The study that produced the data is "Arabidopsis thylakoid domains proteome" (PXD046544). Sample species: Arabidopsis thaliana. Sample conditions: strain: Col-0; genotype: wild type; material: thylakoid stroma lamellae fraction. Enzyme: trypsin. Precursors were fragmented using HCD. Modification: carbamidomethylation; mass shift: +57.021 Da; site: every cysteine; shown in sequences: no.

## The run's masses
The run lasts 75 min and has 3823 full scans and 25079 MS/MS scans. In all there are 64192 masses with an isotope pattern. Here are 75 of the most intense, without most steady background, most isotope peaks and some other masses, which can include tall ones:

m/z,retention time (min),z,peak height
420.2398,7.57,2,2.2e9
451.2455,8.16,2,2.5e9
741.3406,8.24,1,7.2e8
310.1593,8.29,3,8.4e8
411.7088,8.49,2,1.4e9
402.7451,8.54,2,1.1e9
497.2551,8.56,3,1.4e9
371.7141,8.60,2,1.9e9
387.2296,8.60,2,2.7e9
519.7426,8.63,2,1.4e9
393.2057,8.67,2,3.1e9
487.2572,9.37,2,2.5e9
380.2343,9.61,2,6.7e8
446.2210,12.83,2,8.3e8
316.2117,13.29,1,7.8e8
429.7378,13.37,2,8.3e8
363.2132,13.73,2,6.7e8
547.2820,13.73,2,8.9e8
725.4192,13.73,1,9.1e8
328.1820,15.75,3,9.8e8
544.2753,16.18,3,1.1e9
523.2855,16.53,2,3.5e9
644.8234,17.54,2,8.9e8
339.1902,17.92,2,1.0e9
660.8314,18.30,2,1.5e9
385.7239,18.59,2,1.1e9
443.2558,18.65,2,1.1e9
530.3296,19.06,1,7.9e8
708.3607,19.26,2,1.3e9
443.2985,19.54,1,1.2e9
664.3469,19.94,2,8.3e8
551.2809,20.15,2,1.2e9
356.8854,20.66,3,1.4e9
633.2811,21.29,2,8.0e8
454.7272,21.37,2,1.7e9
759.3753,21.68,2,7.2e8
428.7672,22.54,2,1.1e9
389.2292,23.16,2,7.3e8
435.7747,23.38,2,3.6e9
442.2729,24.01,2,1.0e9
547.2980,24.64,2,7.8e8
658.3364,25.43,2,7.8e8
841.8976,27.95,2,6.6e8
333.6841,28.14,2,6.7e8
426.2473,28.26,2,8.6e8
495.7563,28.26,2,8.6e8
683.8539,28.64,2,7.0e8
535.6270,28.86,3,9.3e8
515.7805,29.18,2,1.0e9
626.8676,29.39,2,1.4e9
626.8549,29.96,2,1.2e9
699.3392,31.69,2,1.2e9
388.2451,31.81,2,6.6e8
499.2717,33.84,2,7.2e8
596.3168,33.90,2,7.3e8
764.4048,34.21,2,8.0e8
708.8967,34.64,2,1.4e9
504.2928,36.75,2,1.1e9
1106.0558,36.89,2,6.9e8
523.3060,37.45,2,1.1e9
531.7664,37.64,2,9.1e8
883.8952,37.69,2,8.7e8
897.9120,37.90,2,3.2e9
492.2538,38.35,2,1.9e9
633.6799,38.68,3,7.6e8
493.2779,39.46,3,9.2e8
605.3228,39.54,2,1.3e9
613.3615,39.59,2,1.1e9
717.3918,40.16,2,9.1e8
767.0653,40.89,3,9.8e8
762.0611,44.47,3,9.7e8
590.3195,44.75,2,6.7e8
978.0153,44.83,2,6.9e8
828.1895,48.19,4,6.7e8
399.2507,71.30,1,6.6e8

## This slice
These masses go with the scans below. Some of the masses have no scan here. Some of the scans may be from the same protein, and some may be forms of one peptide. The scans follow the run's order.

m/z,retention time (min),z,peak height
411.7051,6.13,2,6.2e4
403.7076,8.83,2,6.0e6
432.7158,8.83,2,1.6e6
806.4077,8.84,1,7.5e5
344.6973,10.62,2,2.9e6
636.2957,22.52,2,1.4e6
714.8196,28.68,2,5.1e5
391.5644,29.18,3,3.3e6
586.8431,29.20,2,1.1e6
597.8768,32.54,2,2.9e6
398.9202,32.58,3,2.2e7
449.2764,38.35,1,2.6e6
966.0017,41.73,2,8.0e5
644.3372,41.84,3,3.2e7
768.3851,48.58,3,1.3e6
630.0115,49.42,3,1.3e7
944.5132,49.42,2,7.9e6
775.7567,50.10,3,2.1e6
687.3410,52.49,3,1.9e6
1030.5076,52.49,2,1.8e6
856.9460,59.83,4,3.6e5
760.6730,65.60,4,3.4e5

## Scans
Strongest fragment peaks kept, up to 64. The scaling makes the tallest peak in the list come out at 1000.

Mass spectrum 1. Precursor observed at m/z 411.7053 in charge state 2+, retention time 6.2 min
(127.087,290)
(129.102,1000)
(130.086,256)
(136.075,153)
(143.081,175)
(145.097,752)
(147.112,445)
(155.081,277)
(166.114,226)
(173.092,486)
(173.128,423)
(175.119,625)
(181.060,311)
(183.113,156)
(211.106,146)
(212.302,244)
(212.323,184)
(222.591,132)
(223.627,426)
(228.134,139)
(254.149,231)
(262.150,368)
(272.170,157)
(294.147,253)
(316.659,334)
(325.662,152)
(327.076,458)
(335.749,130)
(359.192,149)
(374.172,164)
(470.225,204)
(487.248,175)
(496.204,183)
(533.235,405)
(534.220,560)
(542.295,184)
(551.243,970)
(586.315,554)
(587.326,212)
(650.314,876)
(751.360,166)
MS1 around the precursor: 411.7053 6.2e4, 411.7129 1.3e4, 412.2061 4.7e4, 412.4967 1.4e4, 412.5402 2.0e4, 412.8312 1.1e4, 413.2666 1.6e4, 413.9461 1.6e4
Top hit: ATVQEM(+15.99)K 99%
Fragment assignments: 147.112: y1 +K | 294.147: y2 +M(+15.99) | 551.243: y4 +QE | 650.314: y5 +V | 325.662: y5(2+) | 751.360: y6 +T | 173.092: b2 +AT | 129.102: y1-H2O | 130.086: y1-NH3 | 359.192: y3-CH4SO | 487.248: y4-CH4SO | 533.235: y4-H2O | 534.220: y4-NH3 | 586.315: y5-CH4SO | 316.659: y5-H2O(2+) | 155.081: b2-H2O | 254.149: b3-H2O | 145.097: a2 | 228.134: int(VQ)

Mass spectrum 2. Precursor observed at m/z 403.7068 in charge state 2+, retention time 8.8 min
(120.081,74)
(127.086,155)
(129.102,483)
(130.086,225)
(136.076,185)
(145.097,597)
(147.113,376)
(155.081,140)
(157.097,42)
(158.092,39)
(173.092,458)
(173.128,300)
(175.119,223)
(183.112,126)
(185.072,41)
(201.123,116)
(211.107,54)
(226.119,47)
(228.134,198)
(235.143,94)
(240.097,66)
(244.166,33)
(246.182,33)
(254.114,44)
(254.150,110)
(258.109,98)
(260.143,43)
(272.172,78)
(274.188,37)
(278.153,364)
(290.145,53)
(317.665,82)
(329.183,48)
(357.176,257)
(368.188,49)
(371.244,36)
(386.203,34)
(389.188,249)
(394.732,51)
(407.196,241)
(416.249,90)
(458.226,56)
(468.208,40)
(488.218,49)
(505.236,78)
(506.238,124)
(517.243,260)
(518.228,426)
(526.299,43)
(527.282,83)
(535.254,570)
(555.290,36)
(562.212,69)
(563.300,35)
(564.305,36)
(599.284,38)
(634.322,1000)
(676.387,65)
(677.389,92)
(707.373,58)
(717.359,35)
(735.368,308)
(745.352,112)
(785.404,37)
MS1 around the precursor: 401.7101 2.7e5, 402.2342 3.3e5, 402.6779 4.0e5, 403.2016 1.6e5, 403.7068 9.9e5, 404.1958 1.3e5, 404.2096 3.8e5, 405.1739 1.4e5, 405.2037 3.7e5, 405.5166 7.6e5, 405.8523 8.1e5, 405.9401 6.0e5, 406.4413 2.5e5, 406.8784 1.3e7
Relative to scan 1, the neutral mass is about 16.00 Da lighter. Shared peaks include that scan's b2 and y1. Shifted by that mass, divided by the ion's charge: scan 1's y2 to 278.153, y4 to 535.254, y5 to 634.322, y5(2+) to 317.665, y6 to 735.368.
Top hit: ATVQEMK 99%
Fragment assignments: 147.113: y1 +K | 278.153: y2 +M | 407.196: y3 +E | 535.254: y4 +Q | 634.322: y5 +V | 317.665: y5(2+) | 735.368: y6 +T | 368.188: y6(2+) | 173.092: b2 +AT | 129.102: y1-H2O | 130.086: y1-NH3 | 260.143: y2-H2O | 389.188: y3-H2O | 517.243: y4-H2O | 518.228: y4-NH3 | 717.359: y6-H2O | 155.081: b2-H2O | 254.150: b3-H2O | 145.097: a2 | 244.166: a3 | 173.128: int(TV-CO) | 183.112: int(TV-H2O) | 201.123: int(TV) | 228.134: int(VQ) | 240.097: int(QE-H2O) | 258.109: int(QE) | 329.183: int(TVQ) | 357.176: int(VQE) | 458.226: int(TVQE) | 488.218: int(VQEM)

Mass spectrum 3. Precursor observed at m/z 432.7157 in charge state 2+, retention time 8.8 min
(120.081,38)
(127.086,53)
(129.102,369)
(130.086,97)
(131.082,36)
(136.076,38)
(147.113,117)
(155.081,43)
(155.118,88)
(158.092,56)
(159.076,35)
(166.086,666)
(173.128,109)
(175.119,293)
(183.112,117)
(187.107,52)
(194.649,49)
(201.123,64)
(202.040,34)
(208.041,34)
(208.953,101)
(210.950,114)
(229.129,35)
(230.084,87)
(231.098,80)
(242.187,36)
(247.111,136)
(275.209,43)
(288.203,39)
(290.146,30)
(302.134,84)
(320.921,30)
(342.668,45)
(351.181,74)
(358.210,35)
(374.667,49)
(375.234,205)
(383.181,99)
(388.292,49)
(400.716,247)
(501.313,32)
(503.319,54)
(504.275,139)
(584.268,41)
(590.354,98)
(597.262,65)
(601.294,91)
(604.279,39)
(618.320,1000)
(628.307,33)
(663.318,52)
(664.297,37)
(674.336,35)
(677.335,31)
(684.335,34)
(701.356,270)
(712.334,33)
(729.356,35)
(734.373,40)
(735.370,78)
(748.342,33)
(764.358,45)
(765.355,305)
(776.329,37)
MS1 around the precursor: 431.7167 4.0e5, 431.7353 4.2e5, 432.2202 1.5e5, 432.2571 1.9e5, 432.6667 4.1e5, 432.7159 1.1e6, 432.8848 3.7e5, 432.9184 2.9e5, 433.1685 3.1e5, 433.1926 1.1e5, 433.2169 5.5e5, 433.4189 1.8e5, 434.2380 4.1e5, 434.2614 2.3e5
Top hit: VM(+15.99)NESLR 99%
Fragment assignments: 175.119: y1 +R | 288.203: y2 +L | 375.234: y3 +S | 504.275: y4 +E | 618.320: y5 +N | 765.355: y6 +M(+15.99) | 383.181: y6(2+) | 247.111: b2 +VM(+15.99) | 158.092: y1-NH3 | 358.210: y3-NH3 | 601.294: y5-NH3 | 701.356: y6-CH4SO | 351.181: y6-CH4SO(2+) | 374.667: y6-NH3(2+) | 183.112: b2-CH4SO | 400.716: prec-CH4SO(2+)

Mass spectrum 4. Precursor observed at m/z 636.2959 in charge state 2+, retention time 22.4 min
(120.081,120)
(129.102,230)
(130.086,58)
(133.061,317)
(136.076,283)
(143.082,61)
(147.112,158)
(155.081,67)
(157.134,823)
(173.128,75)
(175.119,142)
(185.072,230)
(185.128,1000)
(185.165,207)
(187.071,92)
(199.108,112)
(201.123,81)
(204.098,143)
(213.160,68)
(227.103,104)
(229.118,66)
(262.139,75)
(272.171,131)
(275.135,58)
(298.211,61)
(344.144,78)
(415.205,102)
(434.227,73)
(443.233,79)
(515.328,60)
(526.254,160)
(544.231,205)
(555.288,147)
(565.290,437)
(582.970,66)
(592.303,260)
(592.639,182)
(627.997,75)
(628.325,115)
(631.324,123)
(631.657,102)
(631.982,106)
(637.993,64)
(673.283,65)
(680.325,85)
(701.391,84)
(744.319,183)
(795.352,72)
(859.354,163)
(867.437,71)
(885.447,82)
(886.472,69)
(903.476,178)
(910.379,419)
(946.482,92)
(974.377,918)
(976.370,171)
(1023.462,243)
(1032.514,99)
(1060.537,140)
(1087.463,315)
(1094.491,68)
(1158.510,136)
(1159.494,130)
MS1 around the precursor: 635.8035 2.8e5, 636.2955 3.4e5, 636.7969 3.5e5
Top hit: LALN(+0.98)DAM(+15.99)TYDK 99%
Fragment assignments: 147.112: y1 +K | 262.139: y2 +D | 526.254: y4 +TY | 673.283: y5 +M(+15.99) | 744.319: y6 +A | 859.354: y7 +D | 974.377: y8 +N(+0.98) | 1087.463: y9 +L | 544.231: y9(2+) | 1158.510: y10 +A | 185.128: b2 +LA | 298.211: b3 +L | 129.102: y1-H2O | 130.086: y1-NH3 | 680.325: y6-CH4SO | 795.352: y7-CH4SO | 910.379: y8-CH4SO | 1023.462: y9-CH4SO | 157.134: a2 | 187.071: int(DA) | 201.123: int(LN(+0.98)-CO) | 229.118: int(LN(+0.98)) | 344.144: int(LN(+0.98)D) | 136.076: immonium Y

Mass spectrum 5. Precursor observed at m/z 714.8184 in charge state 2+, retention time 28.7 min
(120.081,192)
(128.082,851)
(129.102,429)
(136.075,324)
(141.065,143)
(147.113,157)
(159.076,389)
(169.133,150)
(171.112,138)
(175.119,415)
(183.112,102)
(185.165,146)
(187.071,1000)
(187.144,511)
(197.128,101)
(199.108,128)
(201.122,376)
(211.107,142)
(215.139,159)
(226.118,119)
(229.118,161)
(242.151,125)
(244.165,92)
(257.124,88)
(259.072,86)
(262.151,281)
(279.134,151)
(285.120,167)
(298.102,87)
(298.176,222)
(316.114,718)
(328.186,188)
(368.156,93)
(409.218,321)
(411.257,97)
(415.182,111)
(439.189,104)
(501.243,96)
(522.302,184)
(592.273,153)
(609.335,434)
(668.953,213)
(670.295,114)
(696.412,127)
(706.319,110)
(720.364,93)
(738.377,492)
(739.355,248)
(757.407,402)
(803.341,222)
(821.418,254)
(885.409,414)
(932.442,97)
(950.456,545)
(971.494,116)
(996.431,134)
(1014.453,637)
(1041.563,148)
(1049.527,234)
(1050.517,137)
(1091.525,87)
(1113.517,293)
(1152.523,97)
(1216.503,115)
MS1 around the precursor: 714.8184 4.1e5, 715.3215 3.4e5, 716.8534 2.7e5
Top hit: GEEVEM(+15.99)ESLFSR 99%
Fragment assignments: 175.119: y1 +R | 262.151: y2 +S | 409.218: y3 +F | 522.302: y4 +L | 609.335: y5 +S | 738.377: y6 +E | 885.409: y7 +M(+15.99) | 1014.453: y8 +E | 1113.517: y9 +V | 187.071: b2 +GE | 316.114: b3 +E | 415.182: b4 +V | 720.364: y6-H2O | 821.418: y7-CH4SO | 950.456: y8-CH4SO | 1049.527: y9-CH4SO | 298.102: b3-H2O | 159.076: a2 | 183.112: int(SL-H2O) | 201.122: int(SL) | 211.107: int(EV-H2O) | 229.118: int(EV) | 120.081: immonium F

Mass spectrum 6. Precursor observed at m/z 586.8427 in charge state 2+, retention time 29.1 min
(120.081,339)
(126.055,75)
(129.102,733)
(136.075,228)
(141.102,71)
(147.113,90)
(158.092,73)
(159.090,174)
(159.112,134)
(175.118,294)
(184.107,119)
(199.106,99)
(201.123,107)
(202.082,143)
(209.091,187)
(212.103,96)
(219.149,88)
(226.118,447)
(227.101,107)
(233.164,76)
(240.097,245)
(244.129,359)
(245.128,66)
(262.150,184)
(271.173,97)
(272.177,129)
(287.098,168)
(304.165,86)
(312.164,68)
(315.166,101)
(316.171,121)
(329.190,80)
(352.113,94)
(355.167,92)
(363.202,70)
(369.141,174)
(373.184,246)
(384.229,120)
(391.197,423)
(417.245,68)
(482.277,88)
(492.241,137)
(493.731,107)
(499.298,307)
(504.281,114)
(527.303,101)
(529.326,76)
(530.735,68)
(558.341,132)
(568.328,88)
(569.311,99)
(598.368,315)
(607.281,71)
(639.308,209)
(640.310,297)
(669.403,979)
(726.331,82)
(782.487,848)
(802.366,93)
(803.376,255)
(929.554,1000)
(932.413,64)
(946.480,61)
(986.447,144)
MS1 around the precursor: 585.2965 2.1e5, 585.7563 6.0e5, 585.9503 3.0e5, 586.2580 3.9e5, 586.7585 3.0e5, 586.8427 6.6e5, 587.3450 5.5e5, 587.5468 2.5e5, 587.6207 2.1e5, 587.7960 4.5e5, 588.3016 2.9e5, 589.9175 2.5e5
Top hit: DKFIAVGLGPR 99%
Fragment assignments: 175.118: y1 +R | 329.190: y3 +GP | 499.298: y5 +GL | 598.368: y6 +V | 669.403: y7 +A | 782.487: y8 +I | 929.554: y9 +F | 529.326: y10(2+) +K | 244.129: b2 +DK | 391.197: b3 +F | 504.281: b4 +I | 158.092: y1-NH3 | 312.164: y3-NH3 | 226.118: b2-H2O | 227.101: b2-NH3 | 373.184: b3-H2O | 363.202: a3 | 120.081: immonium F

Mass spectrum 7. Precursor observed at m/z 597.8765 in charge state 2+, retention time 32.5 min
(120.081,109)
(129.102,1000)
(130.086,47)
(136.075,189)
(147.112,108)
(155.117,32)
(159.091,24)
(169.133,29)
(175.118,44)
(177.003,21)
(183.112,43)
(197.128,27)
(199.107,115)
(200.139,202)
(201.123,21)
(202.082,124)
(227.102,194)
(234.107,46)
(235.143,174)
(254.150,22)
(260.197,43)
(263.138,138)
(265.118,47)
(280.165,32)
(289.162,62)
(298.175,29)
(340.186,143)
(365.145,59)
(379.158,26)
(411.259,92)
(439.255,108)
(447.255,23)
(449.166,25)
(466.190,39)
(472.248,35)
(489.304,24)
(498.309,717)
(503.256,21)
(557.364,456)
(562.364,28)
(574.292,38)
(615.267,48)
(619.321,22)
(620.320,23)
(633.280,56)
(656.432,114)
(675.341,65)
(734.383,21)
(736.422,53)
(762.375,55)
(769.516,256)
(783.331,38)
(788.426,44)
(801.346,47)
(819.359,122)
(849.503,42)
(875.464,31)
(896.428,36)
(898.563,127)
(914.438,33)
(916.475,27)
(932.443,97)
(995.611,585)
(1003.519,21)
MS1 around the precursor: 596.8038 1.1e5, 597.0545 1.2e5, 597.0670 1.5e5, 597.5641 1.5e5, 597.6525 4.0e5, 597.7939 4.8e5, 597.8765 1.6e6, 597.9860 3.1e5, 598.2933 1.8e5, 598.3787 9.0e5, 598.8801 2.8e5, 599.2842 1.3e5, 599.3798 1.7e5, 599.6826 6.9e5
Top hit: AKPELVPSLLK 50% or AKPEIVPSLLK 50%
Mass alone cannot separate the I and L versions.
Fragment assignments (top candidate): 147.112: y1 +K | 260.197: y2 +L | 557.364: y5 +PSL | 656.432: y6 +V | 769.516: y7 +L | 898.563: y8 +E | 995.611: y9 +P | 498.309: y9(2+) | 200.139: b2 +AK | 129.102: y1-H2O | 130.086: y1-NH3 | 489.304: y9-H2O(2+) | 183.112: b2-NH3 | 280.165: b3-NH3 | 169.133: int(VP-CO) | 197.128: int(VP) | 199.107: int(PE-CO) | 201.123: int(SL) | 227.102: int(PE) | 298.175: int(PSL) | 340.186: int(PEL) | 411.259: int(PSLL) | 439.255: int(PELV)

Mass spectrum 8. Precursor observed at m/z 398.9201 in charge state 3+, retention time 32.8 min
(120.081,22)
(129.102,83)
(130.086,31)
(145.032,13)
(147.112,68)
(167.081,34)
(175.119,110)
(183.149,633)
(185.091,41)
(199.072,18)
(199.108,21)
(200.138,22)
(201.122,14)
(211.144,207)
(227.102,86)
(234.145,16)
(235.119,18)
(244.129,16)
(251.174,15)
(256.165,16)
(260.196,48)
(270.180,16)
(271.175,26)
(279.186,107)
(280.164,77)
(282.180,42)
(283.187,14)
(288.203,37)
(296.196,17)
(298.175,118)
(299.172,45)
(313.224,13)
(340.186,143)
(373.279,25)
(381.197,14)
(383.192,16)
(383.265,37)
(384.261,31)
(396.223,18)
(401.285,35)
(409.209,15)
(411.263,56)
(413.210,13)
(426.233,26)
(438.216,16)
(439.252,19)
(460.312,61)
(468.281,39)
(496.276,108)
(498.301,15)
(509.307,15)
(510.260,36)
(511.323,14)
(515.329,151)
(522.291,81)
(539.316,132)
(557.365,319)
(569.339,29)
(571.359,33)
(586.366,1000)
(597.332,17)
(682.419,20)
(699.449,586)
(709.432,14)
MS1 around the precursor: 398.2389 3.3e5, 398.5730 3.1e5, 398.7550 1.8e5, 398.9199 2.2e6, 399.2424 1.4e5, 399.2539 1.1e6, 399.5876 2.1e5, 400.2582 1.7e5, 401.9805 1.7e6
Top hit: AKPELVPSLLK 50% or AKPEIVPSLLK 50%
Mass alone cannot separate the I and L versions.
Fragment assignments (top candidate): 147.112: y1 +K | 260.196: y2 +L | 373.279: y3 +L | 460.312: y4 +S | 557.365: y5 +P | 279.186: y5(2+) | 200.138: b2 +AK | 426.233: b4 +PE | 539.316: b5 +L | 468.281: b9(2+) | 129.102: y1-H2O | 130.086: y1-NH3 | 270.180: y5-H2O(2+) | 280.164: b3-NH3 | 409.209: b4-NH3 | 522.291: b5-NH3 | 511.323: a5 | 298.175: int(PSL) | 340.186: int(PEL) | 439.252: int(PELV)

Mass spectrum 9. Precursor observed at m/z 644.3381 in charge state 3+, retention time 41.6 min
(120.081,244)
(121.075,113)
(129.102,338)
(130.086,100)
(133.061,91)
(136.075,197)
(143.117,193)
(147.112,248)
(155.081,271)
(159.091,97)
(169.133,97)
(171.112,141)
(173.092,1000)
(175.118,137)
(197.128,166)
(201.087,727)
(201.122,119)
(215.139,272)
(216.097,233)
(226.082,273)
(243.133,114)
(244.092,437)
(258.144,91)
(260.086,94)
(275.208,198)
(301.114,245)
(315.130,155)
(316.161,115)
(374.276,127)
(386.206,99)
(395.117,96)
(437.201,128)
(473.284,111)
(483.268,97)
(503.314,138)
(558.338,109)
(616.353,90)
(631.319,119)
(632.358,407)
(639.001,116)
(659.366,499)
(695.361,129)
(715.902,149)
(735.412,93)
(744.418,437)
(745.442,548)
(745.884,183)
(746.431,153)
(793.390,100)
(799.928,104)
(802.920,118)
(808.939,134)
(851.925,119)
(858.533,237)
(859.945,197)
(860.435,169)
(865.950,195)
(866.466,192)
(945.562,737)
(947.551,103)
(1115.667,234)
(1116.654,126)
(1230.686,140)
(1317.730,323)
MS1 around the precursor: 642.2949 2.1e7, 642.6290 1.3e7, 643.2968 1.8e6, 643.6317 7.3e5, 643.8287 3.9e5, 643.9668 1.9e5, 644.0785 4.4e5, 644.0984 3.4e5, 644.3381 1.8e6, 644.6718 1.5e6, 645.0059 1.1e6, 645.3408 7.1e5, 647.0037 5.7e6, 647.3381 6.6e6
Top hit: AENEGLSDGLSLIEEVKK 99%
Fragment assignments: 147.112: y1 +K | 275.208: y2 +K | 374.276: y3 +V | 503.314: y4 +E | 632.358: y5 +E | 745.442: y6 +I | 858.533: y7 +L | 945.562: y8 +S | 473.284: y8(2+) | 1115.667: y10 +GL | 558.338: y10(2+) | 1230.686: y11 +D | 1317.730: y12 +S | 659.366: y12(2+) | 715.902: y13(2+) +L | 744.418: y14(2+) +G | 808.939: y15(2+) +E | 865.950: y16(2+) +N | 201.087: b2 +AE | 315.130: b3 +N | 129.102: y1-H2O | 130.086: y1-NH3 | 735.412: y14-H2O(2+) | 799.928: y15-H2O(2+) | 173.092: a2 | 143.117: int(GL-CO) | 171.112: int(GL) | 201.122: int(LS) | 215.139: int(IE-CO) | 216.097: int(EN-CO) | 226.082: int(EN-H2O) | 243.133: int(IE) | 244.092: int(EN) | 258.144: int(GLS) | 260.086: int(SDG) | 301.114: int(NEG)

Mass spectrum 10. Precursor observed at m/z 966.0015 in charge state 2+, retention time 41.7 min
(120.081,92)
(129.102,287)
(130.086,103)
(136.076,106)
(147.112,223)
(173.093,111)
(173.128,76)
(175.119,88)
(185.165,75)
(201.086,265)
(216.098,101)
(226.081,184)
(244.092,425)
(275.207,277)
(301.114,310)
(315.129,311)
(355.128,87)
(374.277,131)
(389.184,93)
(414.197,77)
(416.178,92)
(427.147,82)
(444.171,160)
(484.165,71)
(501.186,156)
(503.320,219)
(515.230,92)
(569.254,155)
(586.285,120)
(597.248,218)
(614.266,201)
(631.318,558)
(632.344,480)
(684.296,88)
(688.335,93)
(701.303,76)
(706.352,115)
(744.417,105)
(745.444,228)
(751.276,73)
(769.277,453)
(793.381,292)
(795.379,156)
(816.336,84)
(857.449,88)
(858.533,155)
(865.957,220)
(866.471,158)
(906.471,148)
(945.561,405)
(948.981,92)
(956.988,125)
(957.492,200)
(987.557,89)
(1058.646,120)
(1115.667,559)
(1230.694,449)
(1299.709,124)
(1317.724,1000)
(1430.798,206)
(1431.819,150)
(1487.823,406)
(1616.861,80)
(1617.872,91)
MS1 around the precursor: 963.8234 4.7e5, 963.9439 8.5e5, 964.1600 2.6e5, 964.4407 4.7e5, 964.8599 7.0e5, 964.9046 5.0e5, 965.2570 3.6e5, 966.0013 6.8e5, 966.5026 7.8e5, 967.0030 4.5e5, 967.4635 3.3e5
The same neutral mass as scan 9, at another charge and at about the same time. The peaks in common include scan 9's y6, y7, y8, y10, y11, y12, y14(2+) and y16(2+).
Top hit: AENEGLSDGLSLIEEVKK 99%
Fragment assignments: 147.112: y1 +K | 275.207: y2 +K | 374.277: y3 +V | 503.320: y4 +E | 745.444: y6 +IE | 858.533: y7 +L | 945.561: y8 +S | 1058.646: y9 +L | 1115.667: y10 +G | 1230.694: y11 +D | 1317.724: y12 +S | 1430.798: y13 +L | 1487.823: y14 +G | 744.417: y14(2+) | 1616.861: y15 +E | 865.957: y16(2+) +N | 201.086: b2 +AE | 315.129: b3 +N | 444.171: b4 +E | 501.186: b5 +G | 701.303: b7 +LS | 816.336: b8 +D | 129.102: y1-H2O | 130.086: y1-NH3 | 1299.709: y12-H2O | 857.449: y16-NH3(2+) | 427.147: b4-NH3 | 484.165: b5-NH3 | 597.248: b6-NH3 | 173.093: a2 | 416.178: a4 | 956.988: prec-H2O(2+) | 957.492: prec-NH3(2+) | 216.098: int(EN-CO) | 226.081: int(EN-H2O) | 244.092: int(EN) | 301.114: int(NEG) | 414.197: int(NEGL) | 1617.872: y15 13C

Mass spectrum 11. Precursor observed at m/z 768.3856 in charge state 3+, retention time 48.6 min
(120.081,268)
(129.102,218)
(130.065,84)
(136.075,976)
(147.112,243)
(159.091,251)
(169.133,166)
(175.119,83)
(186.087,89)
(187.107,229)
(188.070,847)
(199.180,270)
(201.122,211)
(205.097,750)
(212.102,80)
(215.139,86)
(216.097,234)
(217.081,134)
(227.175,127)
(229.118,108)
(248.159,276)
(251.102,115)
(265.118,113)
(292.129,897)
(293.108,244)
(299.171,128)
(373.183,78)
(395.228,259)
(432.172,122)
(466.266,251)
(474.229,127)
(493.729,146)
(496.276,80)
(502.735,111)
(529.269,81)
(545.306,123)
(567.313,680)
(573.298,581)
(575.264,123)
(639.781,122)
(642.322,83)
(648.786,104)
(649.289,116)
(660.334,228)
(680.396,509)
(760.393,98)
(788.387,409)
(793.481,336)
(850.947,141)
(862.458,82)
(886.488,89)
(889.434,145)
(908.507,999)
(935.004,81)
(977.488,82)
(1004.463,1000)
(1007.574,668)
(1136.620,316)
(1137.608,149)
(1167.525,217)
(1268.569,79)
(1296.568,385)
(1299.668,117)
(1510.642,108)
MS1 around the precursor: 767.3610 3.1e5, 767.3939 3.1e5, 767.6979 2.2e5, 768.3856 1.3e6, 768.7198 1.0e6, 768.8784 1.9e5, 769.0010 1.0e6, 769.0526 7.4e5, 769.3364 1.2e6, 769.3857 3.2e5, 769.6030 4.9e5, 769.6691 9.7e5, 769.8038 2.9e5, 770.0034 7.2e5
Top hit: SRETVSQTDYEVDLITAFTK 99%
Fragment assignments: 147.112: y1 +K | 248.159: y2 +T | 395.228: y3 +F | 466.266: y4 +A | 567.313: y5 +T | 680.396: y6 +I | 793.481: y7 +L | 908.507: y8 +D | 1007.574: y9 +V | 1136.620: y10 +E | 373.183: b3 +SRE | 474.229: b4 +T | 573.298: b5 +V | 660.334: b6 +S | 788.387: b7 +Q | 889.434: b8 +T | 1004.463: b9 +D | 502.735: b9(2+) | 1167.525: b10 +Y | 1296.568: b11 +E | 648.786: b11(2+) | 129.102: y1-H2O | 642.322: b6-H2O | 493.729: b9-H2O(2+) | 575.264: b10-H2O(2+) | 639.781: b11-H2O(2+) | 545.306: a5 | 760.393: a7 | 1268.569: a11 | 187.107: int(VS) | 199.180: int(LI-CO) | 201.122: int(TV) | 215.139: int(IT) | 216.097: int(SQ) | 217.081: int(TD) | 227.175: int(LI) | 229.118: int(EV) | 432.172: int(SQTD) | 120.081: immonium F | 136.075: immonium Y | 649.289: b11(2+) 13C

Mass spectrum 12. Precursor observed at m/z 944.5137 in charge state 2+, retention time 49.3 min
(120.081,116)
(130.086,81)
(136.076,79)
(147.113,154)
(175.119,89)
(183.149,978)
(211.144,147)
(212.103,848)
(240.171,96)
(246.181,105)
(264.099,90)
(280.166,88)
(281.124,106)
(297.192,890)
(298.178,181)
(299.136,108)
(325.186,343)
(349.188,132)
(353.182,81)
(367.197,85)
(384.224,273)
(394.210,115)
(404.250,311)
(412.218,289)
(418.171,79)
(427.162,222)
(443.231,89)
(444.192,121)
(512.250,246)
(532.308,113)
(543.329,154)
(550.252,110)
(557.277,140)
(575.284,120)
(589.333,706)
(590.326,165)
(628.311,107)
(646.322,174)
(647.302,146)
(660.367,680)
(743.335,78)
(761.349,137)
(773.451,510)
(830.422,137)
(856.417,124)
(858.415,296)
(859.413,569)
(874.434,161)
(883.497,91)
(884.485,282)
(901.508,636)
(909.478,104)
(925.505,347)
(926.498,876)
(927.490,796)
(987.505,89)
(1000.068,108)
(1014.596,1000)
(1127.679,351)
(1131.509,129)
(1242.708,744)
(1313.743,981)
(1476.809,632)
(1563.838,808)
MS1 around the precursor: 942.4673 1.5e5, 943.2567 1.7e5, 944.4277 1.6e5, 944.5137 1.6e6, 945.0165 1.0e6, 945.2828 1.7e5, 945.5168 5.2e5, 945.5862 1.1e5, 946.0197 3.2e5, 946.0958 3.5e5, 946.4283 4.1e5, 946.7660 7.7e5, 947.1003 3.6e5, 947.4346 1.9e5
Top hit: GGPISYADIIQLAGQSAVK 99%
Fragment assignments: 147.113: y1 +K | 246.181: y2 +V | 404.250: y4 +SA | 532.308: y5 +Q | 589.333: y6 +G | 660.367: y7 +A | 773.451: y8 +L | 901.508: y9 +Q | 1014.596: y10 +I | 1127.679: y11 +I | 1242.708: y12 +D | 1313.743: y13 +A | 1476.809: y14 +Y | 1563.838: y15 +S | 212.103: b3 +GGP | 325.186: b4 +I | 412.218: b5 +S | 575.284: b6 +Y | 646.322: b7 +A | 761.349: b8 +D | 874.434: b9 +I | 987.505: b10 +I | 130.086: y1-NH3 | 883.497: y9-H2O | 884.485: y9-NH3 | 394.210: b5-H2O | 557.277: b6-H2O | 628.311: b7-H2O | 743.335: b8-H2O | 856.417: b9-H2O | 297.192: a4 | 384.224: a5 | 183.149: int(PI-CO) | 211.144: int(PI) | 280.166: int(PIS-H2O) | 298.178: int(PIS) | 647.302: int(PISYAD) | 136.076: immonium Y

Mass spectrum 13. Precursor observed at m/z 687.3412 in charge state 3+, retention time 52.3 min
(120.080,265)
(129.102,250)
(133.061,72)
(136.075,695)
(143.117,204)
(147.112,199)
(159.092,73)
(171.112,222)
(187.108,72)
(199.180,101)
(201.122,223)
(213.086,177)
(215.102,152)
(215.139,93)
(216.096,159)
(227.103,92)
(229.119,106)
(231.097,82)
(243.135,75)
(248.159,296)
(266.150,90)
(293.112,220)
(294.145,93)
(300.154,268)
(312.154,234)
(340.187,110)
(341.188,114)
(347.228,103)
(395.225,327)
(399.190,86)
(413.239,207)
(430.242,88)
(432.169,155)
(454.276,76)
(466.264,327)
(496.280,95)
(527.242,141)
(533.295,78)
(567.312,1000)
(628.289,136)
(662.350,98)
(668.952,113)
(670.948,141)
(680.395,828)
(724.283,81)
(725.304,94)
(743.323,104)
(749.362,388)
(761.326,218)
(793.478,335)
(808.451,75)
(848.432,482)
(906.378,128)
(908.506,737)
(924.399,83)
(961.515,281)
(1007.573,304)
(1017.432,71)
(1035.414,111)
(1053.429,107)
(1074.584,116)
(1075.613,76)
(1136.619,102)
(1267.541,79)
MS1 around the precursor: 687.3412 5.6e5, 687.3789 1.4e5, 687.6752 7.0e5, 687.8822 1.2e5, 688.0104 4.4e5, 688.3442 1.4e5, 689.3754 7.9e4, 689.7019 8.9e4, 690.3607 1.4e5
Against scan 11, the neutral mass is about 243.13 Da lighter. Shared peaks include that scan's y3, y4, y5, y6, y7, y8, y9 and y10. Moved by the same mass: scan 11's b4 to 231.097 (b2 here), b9 to 761.326 (b7 here), b10 to 924.399 (b8 here), b11 to 1053.429 (b9 here).
Top hit: ETVSQTDYEVDLITAFTK 99%
Fragment assignments: 147.112: y1 +K | 248.159: y2 +T | 395.225: y3 +F | 466.264: y4 +A | 567.312: y5 +T | 680.395: y6 +I | 793.478: y7 +L | 908.506: y8 +D | 1007.573: y9 +V | 1136.619: y10 +E | 231.097: b2 +ET | 761.326: b7 | 924.399: b8 +Y | 1053.429: b9 +E | 1267.541: b11 +VD | 129.102: y1-H2O | 213.086: b2-H2O | 312.154: b3-H2O | 399.190: b4-H2O | 527.242: b5-H2O | 628.289: b6-H2O | 743.323: b7-H2O | 906.378: b8-H2O | 1035.414: b9-H2O | 187.108: int(VS) | 201.122: int(TV) | 215.102: int(VD) | 215.139: int(IT) | 216.096: int(SQ) | 229.119: int(EV) | 293.112: int(YE) | 432.169: int(SQTD) | 120.080: immonium F | 136.075: immonium Y

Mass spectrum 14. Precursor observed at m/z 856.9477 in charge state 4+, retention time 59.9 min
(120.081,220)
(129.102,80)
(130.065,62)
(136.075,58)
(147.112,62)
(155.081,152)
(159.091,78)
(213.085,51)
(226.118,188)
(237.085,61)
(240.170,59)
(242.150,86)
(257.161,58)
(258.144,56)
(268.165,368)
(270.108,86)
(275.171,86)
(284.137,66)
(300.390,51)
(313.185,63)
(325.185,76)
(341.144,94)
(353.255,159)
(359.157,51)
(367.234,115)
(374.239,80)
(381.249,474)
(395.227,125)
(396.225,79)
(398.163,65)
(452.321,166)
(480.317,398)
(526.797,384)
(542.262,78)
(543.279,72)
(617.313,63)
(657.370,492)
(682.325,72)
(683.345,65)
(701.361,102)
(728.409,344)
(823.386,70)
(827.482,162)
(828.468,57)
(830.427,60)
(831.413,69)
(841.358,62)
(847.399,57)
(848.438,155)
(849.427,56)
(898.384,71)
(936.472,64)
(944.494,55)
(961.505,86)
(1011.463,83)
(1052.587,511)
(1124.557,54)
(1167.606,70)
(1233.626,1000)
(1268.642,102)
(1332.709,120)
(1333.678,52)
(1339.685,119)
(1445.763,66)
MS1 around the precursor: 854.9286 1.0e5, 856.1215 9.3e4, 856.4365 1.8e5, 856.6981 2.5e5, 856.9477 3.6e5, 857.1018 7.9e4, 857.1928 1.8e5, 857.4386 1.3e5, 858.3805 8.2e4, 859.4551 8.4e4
Top hit: QLAVMSAFLGPDQAATEQLLATDPQVAPWVQK as its M+1 isotope 90%
Fragment assignments: 147.112: y1 +K | 275.171: y2 +Q | 374.239: y3 +V | 657.370: y5 +PW | 728.409: y6 +A | 827.482: y7 +V | 1052.587: y9 +PQ | 526.797: y9(2+) | 1167.606: y10 +D | 1268.642: y11 +T | 1339.685: y12 +A | 242.150: b2 +QL | 313.185: b3 +A | 701.361: b7 | 848.438: b8 +F | 961.505: b9 +L | 129.102: y1-H2O | 257.161: y2-H2O | 258.144: y2-NH3 | 395.227: b4-NH3 | 683.345: b7-H2O | 830.427: b8-H2O | 831.413: b8-NH3 | 944.494: b9-NH3 | 155.081: int(GP) | 213.085: int(PD) | 226.118: int(PQ) | 268.165: int(LGP) | 270.108: int(GPD) | 284.137: int(PW) | 325.185: int(PQV) | 341.144: int(PDQ) | 359.157: int(TEQ) | 396.225: int(PQVA) | 398.163: int(GPDQ) | 120.081: immonium F | 159.091: immonium W

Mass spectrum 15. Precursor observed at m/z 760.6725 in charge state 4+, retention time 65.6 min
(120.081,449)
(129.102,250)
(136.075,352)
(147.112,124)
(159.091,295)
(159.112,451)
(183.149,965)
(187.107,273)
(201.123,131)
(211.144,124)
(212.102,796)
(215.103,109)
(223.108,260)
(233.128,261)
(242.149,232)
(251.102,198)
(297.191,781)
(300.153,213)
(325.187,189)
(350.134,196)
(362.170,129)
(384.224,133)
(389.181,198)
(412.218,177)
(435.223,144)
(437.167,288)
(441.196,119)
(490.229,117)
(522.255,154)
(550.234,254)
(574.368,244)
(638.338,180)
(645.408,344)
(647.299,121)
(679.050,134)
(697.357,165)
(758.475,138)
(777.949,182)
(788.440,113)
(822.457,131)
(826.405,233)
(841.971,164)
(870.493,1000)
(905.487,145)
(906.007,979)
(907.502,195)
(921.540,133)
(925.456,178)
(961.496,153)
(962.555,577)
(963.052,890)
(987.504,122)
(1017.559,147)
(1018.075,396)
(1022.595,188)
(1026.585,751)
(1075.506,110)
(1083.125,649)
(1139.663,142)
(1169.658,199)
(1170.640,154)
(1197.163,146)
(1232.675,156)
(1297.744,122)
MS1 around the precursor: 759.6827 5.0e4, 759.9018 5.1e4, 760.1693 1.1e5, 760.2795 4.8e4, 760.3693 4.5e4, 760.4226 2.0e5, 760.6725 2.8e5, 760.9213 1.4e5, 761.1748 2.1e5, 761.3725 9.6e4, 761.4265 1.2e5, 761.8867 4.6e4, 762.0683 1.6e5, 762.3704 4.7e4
Top hit: GGPISYADIIQLAGQSAVKFTYLASAIRK as its M+1 isotope 99%
Fragment assignments: 147.112: y1 +K | 574.368: y5 | 645.408: y6 +A | 758.475: y7 +L | 921.540: y8 +Y | 1022.595: y9 +T | 1169.658: y10 +F | 1297.744: y11 +K | 777.949: y14(2+) +SAV | 841.971: y15(2+) +Q | 870.493: y16(2+) +G | 906.007: y17(2+) +A | 962.555: y18(2+) +L | 1026.585: y19(2+) +Q | 1083.125: y20(2+) +I | 1139.663: y21(2+) +I | 1197.163: y22(2+) +D | 1232.675: y23(2+) +A | 905.487: y25(3+) +SY | 212.102: b3 +GGP | 325.187: b4 +I | 412.218: b5 +S | 987.504: b10 | 129.102: y1-H2O | 1017.559: y19-H2O(2+) | 1018.075: y19-NH3(2+) | 297.191: a4 | 384.224: a5 | 183.149: int(PI-CO) | 201.123: int(IS) | 211.144: int(PI) | 223.108: int(SY-CO) | 242.149: int(IQ) | 251.102: int(SY) | 300.153: int(ADI) | 350.134: int(YAD) | 435.223: int(ISYA) | 437.167: int(SYAD) | 647.299: int(PISYAD) | 120.081: immonium F | 136.075: immonium Y | 963.052: y18(2+) 13C

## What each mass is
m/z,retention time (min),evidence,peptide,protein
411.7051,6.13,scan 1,ATVQEM(+15.99)K,TL29
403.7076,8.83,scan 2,ATVQEMK,TL29
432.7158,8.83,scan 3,VM(+15.99)NESLR,CYP97A3
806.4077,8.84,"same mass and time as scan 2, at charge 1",ATVQEMK,TL29
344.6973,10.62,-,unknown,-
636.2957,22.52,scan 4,LALN(+0.98)DAM(+15.99)TYDK,TL29
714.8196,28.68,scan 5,GEEVEM(+15.99)ESLFSR,CYP97A3
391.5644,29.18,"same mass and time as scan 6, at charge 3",DKFIAVGLGPR,TL29
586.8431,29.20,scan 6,DKFIAVGLGPR,TL29
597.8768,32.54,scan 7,AKPELVPSLLK (I or L uncertain),TL29
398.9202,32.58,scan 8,AKPELVPSLLK (I or L uncertain),TL29
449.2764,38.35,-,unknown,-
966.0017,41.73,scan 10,AENEGLSDGLSLIEEVKK,TL29
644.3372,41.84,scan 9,AENEGLSDGLSLIEEVKK,TL29
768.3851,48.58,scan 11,SRETVSQTDYEVDLITAFTK,TL29
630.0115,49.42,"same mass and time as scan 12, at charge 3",GGPISYADIIQLAGQSAVK,TL29
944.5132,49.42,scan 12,GGPISYADIIQLAGQSAVK,TL29
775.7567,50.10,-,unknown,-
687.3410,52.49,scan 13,ETVSQTDYEVDLITAFTK,TL29
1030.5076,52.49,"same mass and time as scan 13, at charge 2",ETVSQTDYEVDLITAFTK,TL29
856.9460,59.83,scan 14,QLAVMSAFLGPDQAATEQLLATDPQVAPWVQK as its M+1 isotope,TL29
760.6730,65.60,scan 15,GGPISYADIIQLAGQSAVKFTYLASAIRK as its M+1 isotope,TL29

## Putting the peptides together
- Scans 1, 2, 4, 6, 7, 8, 9, 10, 11, 12, 13, 14 and 15: 10 peptides of Thylakoid lumenal 29 kDa protein, chloroplastic (TL29, P82281). These scans cover residues 108-129, 149-166, 174-202, 250-299 and 303-322 of its 349 residues.
- Scans 3 and 5: 2 peptides of Protein LUTEIN DEFICIENT 5, chloroplastic (CYP97A3, Q93VK5). These scans cover residues 238-249 and 430-436 of its 595 residues.